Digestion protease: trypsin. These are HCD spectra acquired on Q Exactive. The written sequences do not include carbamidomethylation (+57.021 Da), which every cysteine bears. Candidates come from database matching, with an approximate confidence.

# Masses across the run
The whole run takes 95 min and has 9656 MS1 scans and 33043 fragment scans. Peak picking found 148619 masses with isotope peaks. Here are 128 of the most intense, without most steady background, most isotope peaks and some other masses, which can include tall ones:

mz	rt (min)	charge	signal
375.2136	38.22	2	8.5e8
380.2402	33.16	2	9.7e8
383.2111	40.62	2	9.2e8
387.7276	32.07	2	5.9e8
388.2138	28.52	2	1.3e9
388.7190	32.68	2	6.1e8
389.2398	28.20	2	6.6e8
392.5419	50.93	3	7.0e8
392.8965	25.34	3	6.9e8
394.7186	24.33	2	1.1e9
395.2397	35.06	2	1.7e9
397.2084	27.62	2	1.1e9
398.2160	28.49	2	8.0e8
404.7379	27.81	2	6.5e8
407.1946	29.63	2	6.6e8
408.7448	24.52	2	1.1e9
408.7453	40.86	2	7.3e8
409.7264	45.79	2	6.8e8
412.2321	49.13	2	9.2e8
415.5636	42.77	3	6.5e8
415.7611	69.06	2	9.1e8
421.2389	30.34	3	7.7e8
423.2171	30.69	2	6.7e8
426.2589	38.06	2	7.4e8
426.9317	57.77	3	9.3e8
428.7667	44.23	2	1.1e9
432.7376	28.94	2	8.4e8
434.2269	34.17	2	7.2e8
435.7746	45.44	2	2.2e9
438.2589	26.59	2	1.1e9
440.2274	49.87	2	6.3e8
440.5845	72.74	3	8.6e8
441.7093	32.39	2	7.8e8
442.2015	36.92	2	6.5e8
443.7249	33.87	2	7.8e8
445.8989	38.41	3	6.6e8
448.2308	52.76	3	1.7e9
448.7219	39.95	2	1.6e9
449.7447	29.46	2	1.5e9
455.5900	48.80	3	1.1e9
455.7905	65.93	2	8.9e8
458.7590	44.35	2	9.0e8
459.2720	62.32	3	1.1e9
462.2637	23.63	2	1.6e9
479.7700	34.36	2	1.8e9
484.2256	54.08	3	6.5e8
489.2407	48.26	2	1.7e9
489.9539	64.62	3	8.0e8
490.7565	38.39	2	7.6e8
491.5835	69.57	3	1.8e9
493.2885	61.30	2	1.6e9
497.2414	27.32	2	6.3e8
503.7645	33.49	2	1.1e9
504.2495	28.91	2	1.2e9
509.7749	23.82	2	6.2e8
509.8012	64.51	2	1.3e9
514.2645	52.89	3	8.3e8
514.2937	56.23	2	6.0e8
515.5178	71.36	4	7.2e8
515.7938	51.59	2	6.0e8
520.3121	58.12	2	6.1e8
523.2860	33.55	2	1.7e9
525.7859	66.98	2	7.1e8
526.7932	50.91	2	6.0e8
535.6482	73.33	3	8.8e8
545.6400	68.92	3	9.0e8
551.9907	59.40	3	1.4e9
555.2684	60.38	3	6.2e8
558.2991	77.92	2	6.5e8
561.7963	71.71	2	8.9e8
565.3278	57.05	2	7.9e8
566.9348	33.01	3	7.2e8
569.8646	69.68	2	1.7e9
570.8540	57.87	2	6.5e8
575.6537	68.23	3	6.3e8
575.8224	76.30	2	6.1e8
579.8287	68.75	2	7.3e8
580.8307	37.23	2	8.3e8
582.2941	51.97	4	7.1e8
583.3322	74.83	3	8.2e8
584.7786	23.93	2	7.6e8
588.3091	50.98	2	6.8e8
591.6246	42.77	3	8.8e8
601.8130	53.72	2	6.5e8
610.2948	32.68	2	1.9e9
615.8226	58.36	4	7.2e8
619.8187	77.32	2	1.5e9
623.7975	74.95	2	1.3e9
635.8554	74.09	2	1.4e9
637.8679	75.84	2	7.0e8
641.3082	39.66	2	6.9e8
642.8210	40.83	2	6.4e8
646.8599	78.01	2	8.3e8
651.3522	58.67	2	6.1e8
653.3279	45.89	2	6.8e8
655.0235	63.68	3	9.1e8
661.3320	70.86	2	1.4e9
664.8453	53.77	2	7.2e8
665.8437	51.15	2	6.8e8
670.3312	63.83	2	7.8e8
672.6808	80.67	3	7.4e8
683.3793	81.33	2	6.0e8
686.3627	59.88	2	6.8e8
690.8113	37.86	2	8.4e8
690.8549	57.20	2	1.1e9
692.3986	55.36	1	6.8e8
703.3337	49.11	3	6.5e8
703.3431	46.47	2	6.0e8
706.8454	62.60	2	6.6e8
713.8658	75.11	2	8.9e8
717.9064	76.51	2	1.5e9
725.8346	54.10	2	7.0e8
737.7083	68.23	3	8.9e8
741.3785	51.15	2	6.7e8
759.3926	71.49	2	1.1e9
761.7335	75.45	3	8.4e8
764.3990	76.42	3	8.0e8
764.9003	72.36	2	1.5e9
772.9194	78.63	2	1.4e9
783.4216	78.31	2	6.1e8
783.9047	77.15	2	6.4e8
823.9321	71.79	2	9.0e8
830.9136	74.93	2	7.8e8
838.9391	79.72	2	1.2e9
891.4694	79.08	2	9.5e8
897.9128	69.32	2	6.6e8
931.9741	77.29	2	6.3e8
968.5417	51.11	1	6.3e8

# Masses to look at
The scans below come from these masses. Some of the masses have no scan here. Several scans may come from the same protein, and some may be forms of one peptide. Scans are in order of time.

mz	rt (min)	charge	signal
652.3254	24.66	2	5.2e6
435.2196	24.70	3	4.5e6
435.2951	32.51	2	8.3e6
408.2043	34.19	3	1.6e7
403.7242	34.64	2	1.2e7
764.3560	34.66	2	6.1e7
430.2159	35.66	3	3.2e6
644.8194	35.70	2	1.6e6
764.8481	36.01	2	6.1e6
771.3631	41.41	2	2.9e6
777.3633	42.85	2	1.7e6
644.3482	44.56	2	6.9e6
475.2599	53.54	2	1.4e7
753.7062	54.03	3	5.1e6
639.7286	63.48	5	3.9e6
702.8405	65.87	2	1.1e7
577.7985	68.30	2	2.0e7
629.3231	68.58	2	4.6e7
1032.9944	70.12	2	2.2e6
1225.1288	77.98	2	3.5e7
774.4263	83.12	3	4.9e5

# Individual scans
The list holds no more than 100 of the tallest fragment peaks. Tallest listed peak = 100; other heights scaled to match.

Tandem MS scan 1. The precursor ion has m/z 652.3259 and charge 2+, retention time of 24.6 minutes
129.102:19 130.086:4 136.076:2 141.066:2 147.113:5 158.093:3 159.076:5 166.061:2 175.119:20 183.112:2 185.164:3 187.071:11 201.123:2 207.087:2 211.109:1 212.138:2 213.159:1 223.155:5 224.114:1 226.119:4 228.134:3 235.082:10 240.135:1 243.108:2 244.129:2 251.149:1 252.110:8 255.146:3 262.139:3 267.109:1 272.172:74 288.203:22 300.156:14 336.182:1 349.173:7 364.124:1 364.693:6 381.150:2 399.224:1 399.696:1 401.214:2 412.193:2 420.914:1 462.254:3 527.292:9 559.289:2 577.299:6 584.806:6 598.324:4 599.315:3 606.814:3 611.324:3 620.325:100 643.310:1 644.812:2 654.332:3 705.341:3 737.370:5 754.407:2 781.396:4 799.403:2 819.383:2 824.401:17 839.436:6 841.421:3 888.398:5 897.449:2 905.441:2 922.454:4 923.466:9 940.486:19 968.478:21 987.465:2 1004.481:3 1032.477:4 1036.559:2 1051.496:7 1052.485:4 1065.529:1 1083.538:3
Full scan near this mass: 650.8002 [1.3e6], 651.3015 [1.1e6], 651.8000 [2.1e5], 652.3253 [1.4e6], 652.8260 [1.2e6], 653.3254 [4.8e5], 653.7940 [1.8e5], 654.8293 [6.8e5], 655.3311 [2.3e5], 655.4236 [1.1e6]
Assigned peaks:
y1-NH3 158.093
a2 159.076
y1 175.119
b2 187.071
y2-NH3 255.146
y2 272.172
b3 300.156
y5++ 336.182
b4 399.224
y3 401.214
y9-CH4SO++ 527.292
y9++ 559.289
p-CH4SO++ 620.325
y5-NH3 654.332
b8-CH4SO 839.436
y7-NH3 888.398
b9-CH4SO 968.478
y8-NH3 987.465
a9 1004.481
b9 1032.477
b10-CH4SO 1065.529
Proposed sequence: GEIVSM[Oxidation]NREPR
Chance of being right: 0.99

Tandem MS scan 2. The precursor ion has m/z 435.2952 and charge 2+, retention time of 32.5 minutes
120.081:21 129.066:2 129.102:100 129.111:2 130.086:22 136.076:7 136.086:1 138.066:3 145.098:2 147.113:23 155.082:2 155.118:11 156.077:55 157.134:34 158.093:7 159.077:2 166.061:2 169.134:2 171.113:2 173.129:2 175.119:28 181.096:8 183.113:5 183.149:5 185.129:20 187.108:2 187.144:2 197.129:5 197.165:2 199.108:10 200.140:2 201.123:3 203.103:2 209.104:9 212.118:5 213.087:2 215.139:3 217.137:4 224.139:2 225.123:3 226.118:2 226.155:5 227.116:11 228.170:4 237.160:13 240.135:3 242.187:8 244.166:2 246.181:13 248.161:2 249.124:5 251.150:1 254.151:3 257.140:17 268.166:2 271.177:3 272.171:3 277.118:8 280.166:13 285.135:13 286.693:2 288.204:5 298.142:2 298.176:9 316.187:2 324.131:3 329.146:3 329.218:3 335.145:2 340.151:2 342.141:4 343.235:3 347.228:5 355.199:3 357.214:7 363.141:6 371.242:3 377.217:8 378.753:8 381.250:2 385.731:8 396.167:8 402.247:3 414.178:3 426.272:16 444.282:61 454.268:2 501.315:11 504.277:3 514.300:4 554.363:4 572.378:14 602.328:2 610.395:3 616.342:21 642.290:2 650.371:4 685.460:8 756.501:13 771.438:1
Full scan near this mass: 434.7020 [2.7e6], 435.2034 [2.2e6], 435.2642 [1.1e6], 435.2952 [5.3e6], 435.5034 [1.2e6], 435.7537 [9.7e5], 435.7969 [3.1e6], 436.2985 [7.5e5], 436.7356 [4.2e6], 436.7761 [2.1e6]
Assigned peaks:
y1-H2O 129.102
y1-NH3 130.086
y1 147.113
a2 157.134
b2 185.129
y2 248.161
y5++ 286.693
y3-H2O 329.218
y6++ 343.235
y3 347.228
y7++ 378.753
y5-H2O 554.363
y5 572.378
y6 685.460
y7 756.501
Proposed sequence: LALPKVTK
Chance of being right: 0.70
Runners-up: LALKPVTK (0.05)
The order of two neighbouring residues is in doubt.

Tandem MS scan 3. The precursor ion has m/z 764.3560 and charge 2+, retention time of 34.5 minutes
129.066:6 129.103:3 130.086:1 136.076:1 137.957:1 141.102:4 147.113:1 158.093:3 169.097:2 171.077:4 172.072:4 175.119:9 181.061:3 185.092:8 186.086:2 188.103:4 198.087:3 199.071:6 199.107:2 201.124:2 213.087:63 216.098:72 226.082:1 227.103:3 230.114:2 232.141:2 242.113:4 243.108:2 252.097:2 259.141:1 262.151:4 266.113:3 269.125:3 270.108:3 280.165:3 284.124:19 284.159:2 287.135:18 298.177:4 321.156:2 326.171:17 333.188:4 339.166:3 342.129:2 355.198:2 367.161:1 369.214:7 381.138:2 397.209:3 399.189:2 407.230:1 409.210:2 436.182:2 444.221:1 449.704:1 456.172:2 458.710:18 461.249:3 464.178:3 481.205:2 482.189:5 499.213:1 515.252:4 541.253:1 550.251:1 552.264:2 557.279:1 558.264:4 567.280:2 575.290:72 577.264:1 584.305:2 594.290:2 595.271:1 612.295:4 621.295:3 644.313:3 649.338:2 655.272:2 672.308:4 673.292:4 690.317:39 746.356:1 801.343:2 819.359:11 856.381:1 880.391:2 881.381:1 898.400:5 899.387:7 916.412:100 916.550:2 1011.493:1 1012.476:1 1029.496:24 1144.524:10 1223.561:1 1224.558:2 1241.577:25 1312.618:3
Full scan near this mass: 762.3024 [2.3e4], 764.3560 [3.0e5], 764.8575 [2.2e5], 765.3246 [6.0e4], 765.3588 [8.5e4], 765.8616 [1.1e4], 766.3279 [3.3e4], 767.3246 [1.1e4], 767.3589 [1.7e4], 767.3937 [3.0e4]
Assigned peaks:
int AP-CO 141.102
y1-NH3 158.093
int AP 169.097
y1 175.119
int PD-CO 185.092
int NA 186.086
a2 188.103
b2-H2O 198.087
b2-NH3 199.071
int PE-CO 199.107
int PD 213.087
b2 216.098
int PE 227.103
int NQ 243.108
a3 259.141
y2 262.151
b3-H2O 269.125
b3-NH3 270.108
int APD 284.124
b3 287.135
int PDL 326.171
y3 333.188
int PED 342.129
b4-NH3 367.161
int APDL 397.209
y4-NH3 444.221
y8-H2O++ 449.704
int PEDN 456.172
y8++ 458.710
y4 461.249
b5-H2O 481.205
b5-NH3 482.189
b5 499.213
y9++ 515.252
int PDLPE 552.264
y5-H2O 557.279
y5-NH3 558.264
y5 575.290
a6 584.305
b6-H2O 594.290
b6-NH3 595.271
b6 612.295
y11++ 621.295
int PEDNQA 655.272
y6-H2O 672.308
y6-NH3 673.292
y6 690.317
y7-H2O 801.343
y7 819.359
y8-H2O 898.400
y8-NH3 899.387
y8 916.412
y9-H2O 1011.493
y9-NH3 1012.476
y9 1029.496
y10 1144.524
y11-H2O 1223.561
y11-NH3 1224.558
y11 1241.577
y12 1312.618
Proposed sequence: TNAPDLPEDNQASR
Chance of being right: 0.99

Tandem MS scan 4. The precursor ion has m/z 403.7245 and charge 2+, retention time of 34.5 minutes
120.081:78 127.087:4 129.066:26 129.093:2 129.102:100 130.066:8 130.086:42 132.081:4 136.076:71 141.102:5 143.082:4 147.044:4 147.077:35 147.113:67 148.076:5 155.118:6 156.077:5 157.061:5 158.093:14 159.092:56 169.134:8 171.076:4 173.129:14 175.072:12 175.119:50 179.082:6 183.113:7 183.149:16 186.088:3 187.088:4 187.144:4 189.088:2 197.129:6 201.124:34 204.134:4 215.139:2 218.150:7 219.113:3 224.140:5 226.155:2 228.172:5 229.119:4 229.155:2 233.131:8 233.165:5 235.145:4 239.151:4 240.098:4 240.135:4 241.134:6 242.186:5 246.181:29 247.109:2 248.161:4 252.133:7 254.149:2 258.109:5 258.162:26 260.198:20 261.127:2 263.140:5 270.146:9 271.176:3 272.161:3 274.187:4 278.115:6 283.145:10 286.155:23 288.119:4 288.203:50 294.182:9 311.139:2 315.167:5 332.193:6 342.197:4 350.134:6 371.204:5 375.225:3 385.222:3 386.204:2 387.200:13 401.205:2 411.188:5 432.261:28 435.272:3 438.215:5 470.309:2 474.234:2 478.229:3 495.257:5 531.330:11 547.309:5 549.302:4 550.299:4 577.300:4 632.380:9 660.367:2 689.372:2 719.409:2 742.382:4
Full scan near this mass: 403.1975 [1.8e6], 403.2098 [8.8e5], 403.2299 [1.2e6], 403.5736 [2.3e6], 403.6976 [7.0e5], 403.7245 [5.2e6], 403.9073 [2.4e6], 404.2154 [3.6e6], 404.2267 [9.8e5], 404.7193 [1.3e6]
Assigned peaks:
y1-H2O 129.102
y1-NH3 130.086
a2 147.077
y1 147.113
b2-H2O 157.061
immonium W 159.092
b2 175.072
y2-H2O 228.172
y2-NH3 229.155
y2 246.181
b3-H2O 258.109
int VWV 385.222
y3 432.261
int STVW 474.234
y4 531.330
y5 632.380
y6 719.409
Proposed sequence: SSTVWVK
Chance of being right: 0.99

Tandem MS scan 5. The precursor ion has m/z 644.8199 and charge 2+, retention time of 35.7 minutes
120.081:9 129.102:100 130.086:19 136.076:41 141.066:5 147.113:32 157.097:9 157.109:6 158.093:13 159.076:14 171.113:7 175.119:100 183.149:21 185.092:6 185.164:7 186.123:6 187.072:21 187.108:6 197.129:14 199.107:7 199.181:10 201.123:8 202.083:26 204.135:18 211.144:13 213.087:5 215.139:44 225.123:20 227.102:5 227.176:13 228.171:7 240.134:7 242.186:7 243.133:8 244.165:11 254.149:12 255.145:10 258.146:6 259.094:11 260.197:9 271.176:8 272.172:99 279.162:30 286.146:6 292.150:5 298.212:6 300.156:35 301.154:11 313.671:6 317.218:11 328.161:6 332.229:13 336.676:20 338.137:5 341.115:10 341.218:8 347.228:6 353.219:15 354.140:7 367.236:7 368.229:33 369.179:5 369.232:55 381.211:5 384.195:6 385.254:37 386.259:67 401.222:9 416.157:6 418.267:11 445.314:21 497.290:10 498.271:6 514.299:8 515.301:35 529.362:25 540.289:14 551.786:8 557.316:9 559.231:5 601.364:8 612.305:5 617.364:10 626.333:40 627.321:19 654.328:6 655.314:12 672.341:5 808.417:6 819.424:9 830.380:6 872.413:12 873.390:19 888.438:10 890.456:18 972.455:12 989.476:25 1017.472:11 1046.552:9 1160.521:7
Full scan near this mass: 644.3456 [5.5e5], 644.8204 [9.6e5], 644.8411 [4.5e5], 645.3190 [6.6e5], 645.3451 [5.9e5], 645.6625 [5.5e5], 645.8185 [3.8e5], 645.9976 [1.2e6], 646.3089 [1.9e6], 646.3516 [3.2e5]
Relative to scan 1, the neutral mass is about 15.01 Da lighter. Recurring here: that scan's b2, b3, y1 and y2. Moved by the same mass, divided by the ion's charge: scan 1's b9 to 1017.472, y9++ to 551.786.
Assigned peaks:
y1-H2O 157.109
y1-NH3 158.093
a2 159.076
y1 175.119
b2 187.072
y2-NH3 255.145
y2 272.172
b3 300.156
y5-NH3++ 328.161
y5++ 336.676
b4-H2O 381.211
y3-NH3 384.195
y4-NH3 540.289
y9++ 551.786
y4 557.316
y5-H2O 654.328
y5-NH3 655.314
y5 672.341
y7-H2O 872.413
y7-NH3 873.390
b8 888.438
y8-NH3 972.455
y8 989.476
b9 1017.472
Proposed sequence: GEIVSMN[Deamidated]REPR
Chance of being right: 0.99

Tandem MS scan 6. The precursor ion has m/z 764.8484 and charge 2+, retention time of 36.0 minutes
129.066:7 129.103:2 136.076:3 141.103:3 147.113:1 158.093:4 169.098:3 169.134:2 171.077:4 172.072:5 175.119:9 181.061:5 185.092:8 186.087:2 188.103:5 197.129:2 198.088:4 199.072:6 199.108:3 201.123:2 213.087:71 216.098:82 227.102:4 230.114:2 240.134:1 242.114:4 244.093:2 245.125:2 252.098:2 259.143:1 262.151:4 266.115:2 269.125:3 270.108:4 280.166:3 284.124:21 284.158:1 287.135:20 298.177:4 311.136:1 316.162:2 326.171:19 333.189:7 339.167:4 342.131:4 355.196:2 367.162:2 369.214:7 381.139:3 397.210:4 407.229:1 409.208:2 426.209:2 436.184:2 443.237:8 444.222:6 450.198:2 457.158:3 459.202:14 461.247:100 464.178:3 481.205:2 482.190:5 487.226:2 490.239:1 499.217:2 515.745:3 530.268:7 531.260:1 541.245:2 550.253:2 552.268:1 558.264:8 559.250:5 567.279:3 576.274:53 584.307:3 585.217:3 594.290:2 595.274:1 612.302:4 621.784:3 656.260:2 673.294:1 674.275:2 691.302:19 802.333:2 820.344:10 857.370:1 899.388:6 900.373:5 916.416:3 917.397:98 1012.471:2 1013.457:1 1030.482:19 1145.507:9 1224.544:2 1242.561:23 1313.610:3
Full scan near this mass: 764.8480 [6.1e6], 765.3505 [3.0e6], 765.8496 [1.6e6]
Relative to scan 3, this peptide measures about 0.98 Da heavier. Shared peaks include that scan's b2, b3, b5, b6, y1, y2, y3 and y4. Moved by the same mass, divided by the ion's charge: scan 3's y5 to 576.274, y6 to 691.302, y7 to 820.344, y8 to 917.397, y8++ to 459.202.
Assigned peaks:
int AP-CO 141.103
y1-NH3 158.093
int AP 169.098
y1 175.119
int PD-CO 185.092
int NA 186.087
a2 188.103
b2-H2O 198.088
b2-NH3 199.072
int PE-CO 199.108
int PD 213.087
b2 216.098
int PE 227.102
int N[Deamidated]Q 244.093
y2-NH3 245.125
a3 259.143
y2 262.151
b3-H2O 269.125
b3-NH3 270.108
int APD 284.124
b3 287.135
y3-NH3 316.162
int PDL 326.171
y3 333.189
int PED 342.131
b4-NH3 367.162
int APDL 397.210
y4-H2O 443.237
y4-NH3 444.222
y8-H2O++ 450.198
int PEDN[Deamidated] 457.158
y8++ 459.202
y4 461.247
b5-H2O 481.205
b5-NH3 482.190
b5 499.217
y9++ 515.745
int PDLPE 552.268
y5-H2O 558.264
y5-NH3 559.250
y5 576.274
a6 584.307
int PEDN[Deamidated]Q 585.217
b6-H2O 594.290
b6-NH3 595.274
b6 612.302
y11++ 621.784
y6-H2O 673.294
y6-NH3 674.275
y6 691.302
y7-H2O 802.333
y7 820.344
y8-H2O 899.388
y8-NH3 900.373
y8 917.397
y9-H2O 1012.471
y9-NH3 1013.457
y9 1030.482
y10 1145.507
y11-H2O 1224.544
y11 1242.561
y12 1313.610
Proposed sequence: TNAPDLPEDN[Deamidated]QASR
Chance of being right: 0.98

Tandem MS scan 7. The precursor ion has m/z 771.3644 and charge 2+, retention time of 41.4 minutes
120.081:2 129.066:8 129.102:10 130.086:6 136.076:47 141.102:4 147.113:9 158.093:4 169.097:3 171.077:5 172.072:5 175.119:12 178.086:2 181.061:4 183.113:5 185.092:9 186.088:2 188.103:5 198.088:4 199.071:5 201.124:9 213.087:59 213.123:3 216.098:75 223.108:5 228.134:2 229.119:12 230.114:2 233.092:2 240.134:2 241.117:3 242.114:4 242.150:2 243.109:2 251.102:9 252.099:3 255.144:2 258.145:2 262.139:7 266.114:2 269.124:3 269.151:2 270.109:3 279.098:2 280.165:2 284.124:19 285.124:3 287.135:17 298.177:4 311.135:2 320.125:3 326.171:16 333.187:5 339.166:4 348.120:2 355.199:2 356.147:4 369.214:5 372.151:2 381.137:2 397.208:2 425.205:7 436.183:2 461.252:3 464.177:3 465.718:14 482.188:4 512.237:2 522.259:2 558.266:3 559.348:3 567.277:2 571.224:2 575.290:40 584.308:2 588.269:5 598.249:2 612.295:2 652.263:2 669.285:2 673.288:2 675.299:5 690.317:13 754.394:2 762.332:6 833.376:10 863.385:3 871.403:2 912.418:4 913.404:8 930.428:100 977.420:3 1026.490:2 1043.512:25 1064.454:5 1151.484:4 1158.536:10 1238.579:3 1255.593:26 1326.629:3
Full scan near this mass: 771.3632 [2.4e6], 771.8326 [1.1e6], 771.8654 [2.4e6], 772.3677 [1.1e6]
Against scan 3, this peptide measures about 14.02 Da heavier. Shared peaks include scan 3's b2, b3, b6, y1, y3, y5 and y6. Shifted by that mass, divided by the ion's charge: scan 3's y7 to 833.376, y8 to 930.428, y8++ to 465.718, y9 to 1043.512, y9++ to 522.259.
Assigned peaks:
int AP-CO 141.102
y1-NH3 158.093
int AP 169.097
y1 175.119
int PD-CO 185.092
int NA 186.088
a2 188.103
b2-H2O 198.088
b2-NH3 199.071
int DL-CO 201.124
int PD 213.087
int PE[Methyl]-CO 213.123
b2 216.098
int PE[Methyl]-H2O 223.108
int DL 229.119
int PE[Methyl] 241.117
int NQ 243.109
b3-H2O 269.124
b3-NH3 270.109
int APD 284.124
b3 287.135
int PDL 326.171
y3 333.187
int PE[Methyl]D 356.147
int APDL 397.208
y8++ 465.718
b5-NH3 482.188
y9++ 522.259
y5-NH3 558.266
y5 575.290
a6 584.308
int PE[Methyl]DNQ 598.249
b6 612.295
int PE[Methyl]DNQA 669.285
y6-NH3 673.288
y6 690.317
y7 833.376
y8-H2O 912.418
y8-NH3 913.404
y8 930.428
y9-NH3 1026.490
y9 1043.512
b10-NH3 1064.454
y10 1158.536
y11 1255.593
y12 1326.629
Proposed sequence: TNAPDLPE[Methyl]DNQASR
Chance of being right: 0.90

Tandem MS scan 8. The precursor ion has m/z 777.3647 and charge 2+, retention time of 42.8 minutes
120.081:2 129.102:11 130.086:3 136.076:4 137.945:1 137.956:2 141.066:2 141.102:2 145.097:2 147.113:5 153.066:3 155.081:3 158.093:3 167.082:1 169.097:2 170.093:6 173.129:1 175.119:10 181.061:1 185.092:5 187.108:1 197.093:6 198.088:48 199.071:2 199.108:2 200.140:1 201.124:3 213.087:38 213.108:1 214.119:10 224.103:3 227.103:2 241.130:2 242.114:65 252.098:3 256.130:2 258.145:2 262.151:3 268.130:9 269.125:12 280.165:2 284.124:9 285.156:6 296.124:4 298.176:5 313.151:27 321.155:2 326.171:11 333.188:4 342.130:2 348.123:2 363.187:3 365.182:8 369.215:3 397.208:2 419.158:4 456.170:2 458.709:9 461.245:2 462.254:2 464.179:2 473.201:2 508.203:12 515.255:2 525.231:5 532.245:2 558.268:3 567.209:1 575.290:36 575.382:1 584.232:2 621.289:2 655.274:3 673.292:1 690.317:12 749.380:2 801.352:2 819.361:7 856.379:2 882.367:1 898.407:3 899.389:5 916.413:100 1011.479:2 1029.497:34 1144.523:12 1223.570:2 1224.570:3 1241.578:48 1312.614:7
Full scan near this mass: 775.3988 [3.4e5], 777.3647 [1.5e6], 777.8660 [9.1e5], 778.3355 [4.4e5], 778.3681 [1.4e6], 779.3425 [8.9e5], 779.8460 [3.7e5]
Against scan 3, this peptide measures about 26.02 Da heavier. The peaks in common include scan 3's y8, y8++, y9, y9++, y10, y11, y11++ and y12. Shifted by that mass: scan 3's b2 to 242.114, b3 to 313.151, b5 to 525.231.
Assigned peaks:
int AP-CO 141.102
y1-NH3 158.093
int AP 169.097
y1 175.119
int PD-CO 185.092
int PE-CO 199.108
int PD 213.087
a2 214.119
b2-H2O 224.103
int PE 227.103
b2 242.114
y2 262.151
int APD 284.124
a3 285.156
b3-NH3 296.124
b3 313.151
int PDL 326.171
y3 333.188
int PED 342.130
int APDL 397.208
int PEDN 456.170
y8++ 458.709
y4 461.245
b5-NH3 508.203
y9++ 515.255
b5 525.231
y5-NH3 558.268
y5 575.290
int PEDNQ 584.232
y11++ 621.289
y6-NH3 673.292
y6 690.317
y7-H2O 801.352
y7 819.361
y8-H2O 898.407
y8-NH3 899.389
y8 916.413
y9-H2O 1011.479
y9 1029.497
y10 1144.523
y11-H2O 1223.570
y11 1241.578
y12 1312.614
Proposed sequence: [Delta:H(2)C(2)]-TNAPDLPEDNQASR
Chance of being right: 0.85

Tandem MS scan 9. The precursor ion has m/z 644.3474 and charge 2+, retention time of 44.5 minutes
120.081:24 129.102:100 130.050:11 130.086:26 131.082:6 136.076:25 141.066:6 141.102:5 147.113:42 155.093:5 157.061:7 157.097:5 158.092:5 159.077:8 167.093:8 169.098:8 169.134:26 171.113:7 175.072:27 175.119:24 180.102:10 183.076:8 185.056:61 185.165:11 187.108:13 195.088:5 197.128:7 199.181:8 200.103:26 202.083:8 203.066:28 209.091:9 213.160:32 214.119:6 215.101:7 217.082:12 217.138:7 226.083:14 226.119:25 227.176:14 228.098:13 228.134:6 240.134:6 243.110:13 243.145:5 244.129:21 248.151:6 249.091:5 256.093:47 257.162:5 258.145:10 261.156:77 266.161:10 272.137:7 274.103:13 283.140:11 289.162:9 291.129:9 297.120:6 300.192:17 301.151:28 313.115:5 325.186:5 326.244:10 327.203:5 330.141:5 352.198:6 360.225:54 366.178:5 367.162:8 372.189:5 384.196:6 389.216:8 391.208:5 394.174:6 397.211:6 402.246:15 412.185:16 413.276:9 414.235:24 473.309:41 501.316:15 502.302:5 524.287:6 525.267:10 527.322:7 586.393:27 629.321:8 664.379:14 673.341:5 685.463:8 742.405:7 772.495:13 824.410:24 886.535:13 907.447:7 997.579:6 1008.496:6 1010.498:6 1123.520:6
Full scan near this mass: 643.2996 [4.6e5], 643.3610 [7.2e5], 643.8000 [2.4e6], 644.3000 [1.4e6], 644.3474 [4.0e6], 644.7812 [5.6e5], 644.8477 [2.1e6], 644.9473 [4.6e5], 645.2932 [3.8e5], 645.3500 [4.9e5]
Assigned peaks:
y1-H2O 129.102
y1-NH3 130.086
y1 147.113
a2 175.072
b2-H2O 185.056
b2 203.066
y2-H2O 243.145
y2-NH3 244.129
b3-H2O 256.093
y2 261.156
b3 274.103
int NSV-H2O 283.140
int SVI 300.192
int NSV 301.151
int VII 326.244
int IVN 327.203
int QNS 330.141
y3 360.225
int SVII 413.276
int NSVI 414.235
y4 473.309
y5 586.393
y6 685.463
y7 772.495
y8 886.535
Proposed sequence: DSAQNSVIIVNK
Chance of being right: 0.99
Probably mixed in: VDTM[Oxidation]CYVLNR/2 at m/z 643.80, with y1 175.119, b2 215.101, y2 289.162, y3 402.246, y4 501.316, y5 664.379, y6 824.410

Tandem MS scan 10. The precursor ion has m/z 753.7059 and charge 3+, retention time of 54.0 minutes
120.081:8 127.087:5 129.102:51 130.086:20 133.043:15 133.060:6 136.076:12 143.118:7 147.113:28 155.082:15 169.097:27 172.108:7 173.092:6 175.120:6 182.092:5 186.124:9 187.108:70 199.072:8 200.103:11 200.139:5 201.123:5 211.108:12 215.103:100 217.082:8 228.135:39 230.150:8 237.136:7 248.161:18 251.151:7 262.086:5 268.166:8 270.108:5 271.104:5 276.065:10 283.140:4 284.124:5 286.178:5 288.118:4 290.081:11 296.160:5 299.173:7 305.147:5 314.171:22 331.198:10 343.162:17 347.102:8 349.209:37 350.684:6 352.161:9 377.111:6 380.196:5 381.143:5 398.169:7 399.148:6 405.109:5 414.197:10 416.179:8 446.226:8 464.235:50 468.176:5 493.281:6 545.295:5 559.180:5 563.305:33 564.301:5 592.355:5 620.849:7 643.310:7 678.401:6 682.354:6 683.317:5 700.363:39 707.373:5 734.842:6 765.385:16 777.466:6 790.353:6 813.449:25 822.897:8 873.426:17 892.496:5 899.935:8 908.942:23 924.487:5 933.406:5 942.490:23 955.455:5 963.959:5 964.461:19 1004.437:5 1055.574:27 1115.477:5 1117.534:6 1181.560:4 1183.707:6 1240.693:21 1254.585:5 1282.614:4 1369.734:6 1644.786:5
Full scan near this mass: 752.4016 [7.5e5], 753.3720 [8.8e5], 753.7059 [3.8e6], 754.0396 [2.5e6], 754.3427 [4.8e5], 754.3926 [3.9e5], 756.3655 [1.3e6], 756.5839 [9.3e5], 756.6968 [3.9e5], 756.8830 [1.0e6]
Assigned peaks:
y1-H2O 129.102
y1-NH3 130.086
immonium C(cam) 133.043
y1 147.113
int AT-H2O 155.082
int QA-CO 172.108
int AT 173.092
int GK 186.124
a2 187.108
int TD-H2O 199.072
int QA 200.103
int VQ-CO 200.139
b2 215.103
int TD 217.082
int VQ 228.135
y2-H2O 230.150
int HV 237.136
y2 248.161
int LH 251.151
int CE-CO 262.086
int ATD-H2O 270.108
int DC 276.065
a3 286.178
int ATD 288.118
int CE 290.081
b3-H2O 296.160
int VQA 299.173
b3 314.171
y3-H2O 331.198
int DVQ 343.162
int CEG 347.102
y3 349.209
y6++ 350.684
int HVD 352.161
int TDC 377.111
int ELH 380.196
int DCE 405.109
int DVQA 414.197
int QATD 416.179
y4-H2O 446.226
y4 464.235
int LELH 493.281
y5-H2O 545.295
y5 563.305
y11++ 620.849
y6-H2O 682.354
y6 700.363
y13++ 765.385
y7 813.449
y14++ 822.897
y15++ 873.426
y16-H2O++ 899.935
y16++ 908.942
y8-H2O 924.487
y8 942.490
b17++ 955.455
y17-H2O++ 963.959
y17-NH3++ 964.461
y9 1055.574
y11 1240.693
y12 1369.734
y14 1644.786
Proposed sequence: VDVQATDCEGKLELHVDTTK with an M+1 precursor
Chance of being right: 0.99

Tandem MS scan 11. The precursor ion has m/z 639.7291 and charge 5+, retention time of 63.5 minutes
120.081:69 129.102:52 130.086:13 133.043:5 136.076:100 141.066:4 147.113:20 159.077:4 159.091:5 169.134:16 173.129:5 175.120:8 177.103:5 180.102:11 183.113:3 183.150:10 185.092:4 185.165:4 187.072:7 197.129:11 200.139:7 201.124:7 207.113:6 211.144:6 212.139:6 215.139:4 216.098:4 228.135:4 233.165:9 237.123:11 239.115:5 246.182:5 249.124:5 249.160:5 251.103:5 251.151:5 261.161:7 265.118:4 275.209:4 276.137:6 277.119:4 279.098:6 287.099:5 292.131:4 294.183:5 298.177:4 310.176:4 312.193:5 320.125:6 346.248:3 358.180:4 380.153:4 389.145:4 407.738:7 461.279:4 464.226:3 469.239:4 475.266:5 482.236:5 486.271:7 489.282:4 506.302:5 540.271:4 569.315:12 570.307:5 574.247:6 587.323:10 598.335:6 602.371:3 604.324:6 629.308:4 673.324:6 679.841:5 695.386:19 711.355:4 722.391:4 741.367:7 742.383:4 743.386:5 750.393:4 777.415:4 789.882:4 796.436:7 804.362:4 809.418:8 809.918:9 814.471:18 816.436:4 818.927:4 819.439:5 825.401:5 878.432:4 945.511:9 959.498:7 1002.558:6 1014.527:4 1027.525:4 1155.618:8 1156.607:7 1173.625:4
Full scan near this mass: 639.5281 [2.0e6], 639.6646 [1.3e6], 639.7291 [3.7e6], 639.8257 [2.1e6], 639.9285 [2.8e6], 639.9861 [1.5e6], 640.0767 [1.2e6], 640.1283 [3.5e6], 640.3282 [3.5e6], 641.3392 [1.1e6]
Assigned peaks:
immonium F 120.081
y1-H2O 129.102
y1-NH3 130.086
immonium Y 136.076
y1 147.113
int PV-CO 169.134
int PI-CO 183.150
int PV 197.129
int PI 211.144
b2-CH4SO 212.139
int IT 215.139
int QS 216.098
int FL-CO 233.165
int TY-CO 237.123
int HT 239.115
y2 246.182
int YD-CO 251.103
int IH 251.151
int FL 261.161
int TY 265.118
b2 276.137
int YD 279.098
int PIT-H2O 294.183
int PIT 312.193
int N[Deamidated]GF 320.125
int M[Oxidation]PI 358.180
int TPHQ 464.226
int HTDK 482.236
b4 486.271
b5-H2O 569.315
b5 587.323
y5 598.335
y6 695.386
a6 722.391
b6 750.393
y7 796.436
y14-H2O++ 809.918
y14++ 818.927
y8 959.498
y10 1155.618
Proposed sequence: KM[Oxidation]PITYDN[Deamidated]GFLFIHTDKPVYTPHQSVK with an M+1 precursor
Chance of being right: 0.85
Runners-up: KM[Oxidation]PITYDNGFLFIHTDKPVYTPHQSVK with an M+2 precursor (0.05)
The 1 Da shift has two readings: isotope or deamidation.

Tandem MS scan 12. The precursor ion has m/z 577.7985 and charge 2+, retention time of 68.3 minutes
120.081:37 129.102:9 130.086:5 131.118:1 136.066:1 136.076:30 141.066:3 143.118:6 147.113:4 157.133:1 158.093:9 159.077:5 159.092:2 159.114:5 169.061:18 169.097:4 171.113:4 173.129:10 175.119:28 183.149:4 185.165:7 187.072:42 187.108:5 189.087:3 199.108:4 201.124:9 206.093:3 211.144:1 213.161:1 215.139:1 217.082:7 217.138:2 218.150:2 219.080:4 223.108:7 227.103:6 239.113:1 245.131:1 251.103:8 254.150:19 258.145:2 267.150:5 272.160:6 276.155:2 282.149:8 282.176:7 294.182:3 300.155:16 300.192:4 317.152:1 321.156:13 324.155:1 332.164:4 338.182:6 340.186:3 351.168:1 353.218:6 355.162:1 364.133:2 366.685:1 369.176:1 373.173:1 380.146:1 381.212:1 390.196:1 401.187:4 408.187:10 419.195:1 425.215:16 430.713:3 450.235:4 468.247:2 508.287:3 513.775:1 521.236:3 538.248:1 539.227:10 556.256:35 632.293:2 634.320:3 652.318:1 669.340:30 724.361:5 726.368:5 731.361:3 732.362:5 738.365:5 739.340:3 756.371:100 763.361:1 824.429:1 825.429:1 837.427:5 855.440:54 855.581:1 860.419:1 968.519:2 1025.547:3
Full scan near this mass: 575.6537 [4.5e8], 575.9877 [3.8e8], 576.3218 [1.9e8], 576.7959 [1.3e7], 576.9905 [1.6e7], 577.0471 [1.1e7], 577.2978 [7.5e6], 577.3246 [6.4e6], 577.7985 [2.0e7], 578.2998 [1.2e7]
Assigned peaks:
immonium Y 136.076
int GI-CO 143.118
y1-NH3 158.093
a2 159.077
int VS-CO 159.114
b2-H2O 169.061
int VS-H2O 169.097
int GI 171.113
int SI-CO 173.129
y1 175.119
int IV-CO 185.165
b2 187.072
int VS 187.108
int SI 201.124
int IV 213.161
int IM-CO 217.138
int MS 219.080
int SY-CO 223.108
int IM 245.131
int SY 251.103
a3 272.160
b3 300.155
int IVS 300.192
y2-NH3 321.156
int SIM 332.164
y2 338.182
b4-H2O 381.212
y3-NH3 408.187
int SIMS 419.195
y3 425.215
b5-H2O 468.247
y4-H2O 538.248
y4-NH3 539.227
y4 556.256
y5-NH3 652.318
y5 669.340
y6-H2O 738.365
y6-NH3 739.340
y6 756.371
y7-H2O 837.427
y7 855.440
y8 968.519
y9 1025.547
Proposed sequence: EGIVSIMSYR
Chance of being right: 0.99

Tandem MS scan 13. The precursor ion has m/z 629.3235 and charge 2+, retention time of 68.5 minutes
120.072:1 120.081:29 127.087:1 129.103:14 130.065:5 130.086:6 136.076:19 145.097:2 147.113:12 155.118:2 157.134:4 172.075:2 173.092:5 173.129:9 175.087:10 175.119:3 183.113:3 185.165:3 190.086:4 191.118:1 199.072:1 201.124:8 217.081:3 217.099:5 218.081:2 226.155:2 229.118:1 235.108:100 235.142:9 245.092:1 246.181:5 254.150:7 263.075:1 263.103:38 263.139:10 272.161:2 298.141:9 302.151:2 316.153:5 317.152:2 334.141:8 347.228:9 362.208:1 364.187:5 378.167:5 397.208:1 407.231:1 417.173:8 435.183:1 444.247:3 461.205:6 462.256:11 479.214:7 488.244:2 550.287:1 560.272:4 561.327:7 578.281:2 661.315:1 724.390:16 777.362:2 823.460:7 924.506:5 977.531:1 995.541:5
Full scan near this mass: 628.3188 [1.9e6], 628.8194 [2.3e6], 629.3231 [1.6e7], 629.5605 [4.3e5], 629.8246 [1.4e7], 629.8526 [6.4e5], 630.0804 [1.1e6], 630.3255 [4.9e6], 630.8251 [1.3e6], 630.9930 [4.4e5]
Assigned peaks:
immonium F 120.081
y1-H2O 129.103
y1-NH3 130.086
immonium Y 136.076
int AT-CO 145.097
y1 147.113
int AT 173.092
int TV-CO 173.129
int TV-H2O 183.113
int DT-H2O 199.072
int TV 201.124
int DT 217.081
a2 235.108
int VY-CO 235.142
b2-H2O 245.092
y2 246.181
b2 263.103
int VY 263.139
y5-H2O++ 272.161
int VDT-H2O 298.141
int VDT 316.153
b3 334.141
y3 347.228
int VYV 362.208
int TVY 364.187
int YVD 378.167
b4-H2O 417.173
b4 435.183
y4-H2O 444.247
y4 462.256
int YVDT 479.214
y5 561.327
y6 724.390
y7 823.460
y8 924.506
y9-H2O 977.531
y9 995.541
Proposed sequence: DFATVYVDTVK
Chance of being right: 0.99

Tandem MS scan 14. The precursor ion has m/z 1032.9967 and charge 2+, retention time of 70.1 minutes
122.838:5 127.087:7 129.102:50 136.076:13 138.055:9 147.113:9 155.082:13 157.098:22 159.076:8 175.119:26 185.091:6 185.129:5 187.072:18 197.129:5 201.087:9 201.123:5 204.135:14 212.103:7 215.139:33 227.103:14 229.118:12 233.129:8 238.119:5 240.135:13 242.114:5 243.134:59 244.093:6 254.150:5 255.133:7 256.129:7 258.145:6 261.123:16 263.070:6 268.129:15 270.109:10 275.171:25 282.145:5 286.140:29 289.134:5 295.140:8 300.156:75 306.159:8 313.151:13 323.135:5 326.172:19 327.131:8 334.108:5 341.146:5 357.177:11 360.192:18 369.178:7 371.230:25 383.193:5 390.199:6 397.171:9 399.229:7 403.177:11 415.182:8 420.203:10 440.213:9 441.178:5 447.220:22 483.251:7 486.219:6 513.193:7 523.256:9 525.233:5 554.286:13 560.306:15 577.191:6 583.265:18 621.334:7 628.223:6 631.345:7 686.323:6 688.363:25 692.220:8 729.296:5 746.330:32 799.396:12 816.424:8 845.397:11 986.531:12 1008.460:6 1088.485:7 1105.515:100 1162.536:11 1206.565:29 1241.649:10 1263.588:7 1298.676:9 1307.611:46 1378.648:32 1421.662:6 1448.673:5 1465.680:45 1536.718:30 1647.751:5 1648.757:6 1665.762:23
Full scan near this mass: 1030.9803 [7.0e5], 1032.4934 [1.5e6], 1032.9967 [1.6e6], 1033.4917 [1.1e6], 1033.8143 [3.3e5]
Assigned peaks:
int GV-CO 129.102
immonium Y 136.076
int GV 157.098
int AS 159.076
y1 175.119
int EG 187.072
int EA 201.087
int VE-CO 201.123
a2 215.139
int VE 229.118
int PY-CO 233.129
b2 243.134
int PY 261.123
int EGV-H2O 268.129
b3-H2O 282.145
int EGV 286.140
y2-NH3 289.134
b3 300.156
y2 306.159
int GVEA 357.177
int PYV 360.192
a4 371.230
b4 399.229
y3-NH3 403.177
int EGVE 415.182
y3 420.203
int YYN 441.178
int PYVY 523.256
y4 583.265
int PYVYY 686.323
y5-NH3 729.296
y5 746.330
y6 845.397
y7 1008.460
y8-NH3 1088.485
y8 1105.515
y9 1206.565
y10 1307.611
y11 1378.648
y12 1465.680
y13 1536.718
y14-H2O 1647.751
y14-H2O M+1 1648.757
y14 1665.762
Proposed sequence: LEGVEASATTPYVYYNMR with an M+1 precursor
Chance of being right: 0.99

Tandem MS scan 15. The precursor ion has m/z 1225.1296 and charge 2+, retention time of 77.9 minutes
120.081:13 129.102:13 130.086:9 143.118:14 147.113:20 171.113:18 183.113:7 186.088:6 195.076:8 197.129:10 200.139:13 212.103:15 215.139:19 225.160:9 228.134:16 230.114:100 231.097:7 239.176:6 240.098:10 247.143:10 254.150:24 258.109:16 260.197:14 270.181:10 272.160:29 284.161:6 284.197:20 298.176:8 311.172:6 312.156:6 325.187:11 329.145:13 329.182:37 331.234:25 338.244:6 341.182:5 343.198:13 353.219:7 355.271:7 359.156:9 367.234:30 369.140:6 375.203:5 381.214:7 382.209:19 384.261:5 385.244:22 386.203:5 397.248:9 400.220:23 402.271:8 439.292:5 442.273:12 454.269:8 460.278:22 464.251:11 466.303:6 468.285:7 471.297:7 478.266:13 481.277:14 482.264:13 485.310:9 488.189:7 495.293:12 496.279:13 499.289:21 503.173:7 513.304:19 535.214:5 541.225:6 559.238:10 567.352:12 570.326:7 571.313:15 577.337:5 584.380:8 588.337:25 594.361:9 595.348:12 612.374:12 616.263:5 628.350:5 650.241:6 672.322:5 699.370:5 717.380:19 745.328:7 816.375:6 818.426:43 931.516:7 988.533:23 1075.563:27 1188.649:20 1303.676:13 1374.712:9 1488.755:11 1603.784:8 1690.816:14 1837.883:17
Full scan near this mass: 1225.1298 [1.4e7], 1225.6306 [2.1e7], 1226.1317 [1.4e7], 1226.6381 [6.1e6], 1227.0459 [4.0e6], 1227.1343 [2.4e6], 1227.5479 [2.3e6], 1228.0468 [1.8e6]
Assigned peaks:
immonium F 120.081
y1-H2O 129.102
y1-NH3 130.086
a2 143.118
y1 147.113
b2 171.113
int NA 186.088
int IT-H2O 197.129
int QV-CO 200.139
int TQ-H2O 212.103
int IT 215.139
int QV 228.134
int TQ 230.114
int TE 231.097
int EQ-H2O 240.098
int VF 247.143
int GIT-H2O 254.150
int EQ 258.109
y2 260.197
int GIT 272.160
b3 284.197
int TQV-H2O 311.172
int ITQ-H2O 325.187
int QEA 329.145
int TQV 329.182
y3 331.234
int ITQ 343.198
int TEQ 359.156
b4-H2O 367.234
int QVF 375.203
b4 385.244
int GITQ 400.220
y4 460.278
a5 485.310
b5-H2O 495.293
b5-NH3 496.279
b5 513.304
y5-H2O 570.326
y5-NH3 571.313
a6 584.380
y5 588.337
b6-H2O 594.361
b6-NH3 595.348
b6 612.374
y6-H2O 699.370
y6 717.380
y7 818.426
y8 931.516
y9 988.533
y10 1075.563
y11 1188.649
y12 1303.676
y14 1488.755
y15 1603.784
y16 1690.816
y17 1837.883
Proposed sequence: LGITQVFSDNADLSGITEQEALK
Chance of being right: 0.99

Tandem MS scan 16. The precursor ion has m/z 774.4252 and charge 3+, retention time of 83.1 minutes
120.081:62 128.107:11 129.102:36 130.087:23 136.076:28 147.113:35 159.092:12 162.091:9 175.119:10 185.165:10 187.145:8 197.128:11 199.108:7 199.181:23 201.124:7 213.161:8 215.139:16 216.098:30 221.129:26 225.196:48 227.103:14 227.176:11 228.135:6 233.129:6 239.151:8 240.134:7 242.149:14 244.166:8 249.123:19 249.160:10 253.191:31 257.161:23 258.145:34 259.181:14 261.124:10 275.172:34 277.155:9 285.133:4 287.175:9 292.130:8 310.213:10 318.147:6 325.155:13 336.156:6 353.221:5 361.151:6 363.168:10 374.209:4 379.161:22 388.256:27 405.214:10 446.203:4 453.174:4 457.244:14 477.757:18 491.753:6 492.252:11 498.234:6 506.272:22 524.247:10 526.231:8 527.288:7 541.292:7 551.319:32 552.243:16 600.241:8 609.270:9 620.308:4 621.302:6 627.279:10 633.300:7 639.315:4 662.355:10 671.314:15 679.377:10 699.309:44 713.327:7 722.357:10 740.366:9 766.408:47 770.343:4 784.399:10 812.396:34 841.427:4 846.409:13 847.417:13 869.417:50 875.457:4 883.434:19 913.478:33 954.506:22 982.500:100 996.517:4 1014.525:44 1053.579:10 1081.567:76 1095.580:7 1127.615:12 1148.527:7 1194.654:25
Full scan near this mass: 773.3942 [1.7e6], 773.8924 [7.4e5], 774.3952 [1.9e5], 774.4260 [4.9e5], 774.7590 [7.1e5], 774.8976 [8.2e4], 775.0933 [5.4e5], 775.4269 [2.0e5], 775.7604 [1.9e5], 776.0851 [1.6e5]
Assigned peaks:
immonium F 120.081
a2 129.102
y1-NH3 130.087
immonium Y 136.076
y1 147.113
int LV-CO 185.165
int IT-CO 187.145
int IT-H2O 197.128
int LI-CO 199.181
int LV 213.161
int IT 215.139
int SQ 216.098
int TF-CO 221.129
int LI 227.176
int LQ 242.149
int TF 249.123
int YL-CO 249.160
y2-H2O 257.161
a3 258.145
y2 275.172
int YL 277.155
int HF 285.133
int QY 292.130
int TFS-H2O 318.147
int TFS 336.156
int SQY-H2O 361.151
int FSQ 363.168
int SQY 379.161
y3 388.256
int QYL 405.214
int GEEH 453.174
y7++ 457.244
b9++ 491.753
a5 524.247
int FSQY 526.231
b10++ 541.292
y4 551.319
b5 552.243
y5-NH3 662.355
a6 671.314
y5 679.377
b6 699.309
y6 766.408
a7 784.399
b7 812.396
b8 869.417
y7 913.478
a9 954.506
b9 982.500
y8-H2O 996.517
y8 1014.525
a10 1053.579
b10 1081.567
y9 1127.615
b11 1194.654
Proposed sequence: VGEEHFIGLVLITFSQYLQK
Chance of being right: 0.99

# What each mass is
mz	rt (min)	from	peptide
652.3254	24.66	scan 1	GEIVSM[Oxidation]NREPR
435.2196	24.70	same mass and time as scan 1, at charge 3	GEIVSM[Oxidation]NREPR
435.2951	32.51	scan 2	LALPKVTK (uncertain)
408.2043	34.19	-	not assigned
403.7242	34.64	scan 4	SSTVWVK
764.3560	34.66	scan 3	TNAPDLPEDNQASR
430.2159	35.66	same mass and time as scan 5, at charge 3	GEIVSMN[Deamidated]REPR
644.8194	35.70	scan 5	GEIVSMN[Deamidated]REPR
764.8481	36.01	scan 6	TNAPDLPEDN[Deamidated]QASR
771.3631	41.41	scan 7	TNAPDLPE[Methyl]DNQASR
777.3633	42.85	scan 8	[Delta:H(2)C(2)]-TNAPDLPEDNQASR
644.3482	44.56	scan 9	DSAQNSVIIVNK
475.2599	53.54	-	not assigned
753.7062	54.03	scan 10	VDVQATDCEGKLELHVDTTK with an M+1 precursor
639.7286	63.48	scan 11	KM[Oxidation]PITYDN[Deamidated]GFLFIHTDKPVYTPHQSVK with an M+1 precursor
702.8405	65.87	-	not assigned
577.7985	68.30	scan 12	EGIVSIMSYR
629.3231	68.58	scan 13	DFATVYVDTVK
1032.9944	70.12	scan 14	LEGVEASATTPYVYYNMR with an M+1 precursor
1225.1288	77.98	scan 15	LGITQVFSDNADLSGITEQEALK
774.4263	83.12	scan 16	VGEEHFIGLVLITFSQYLQK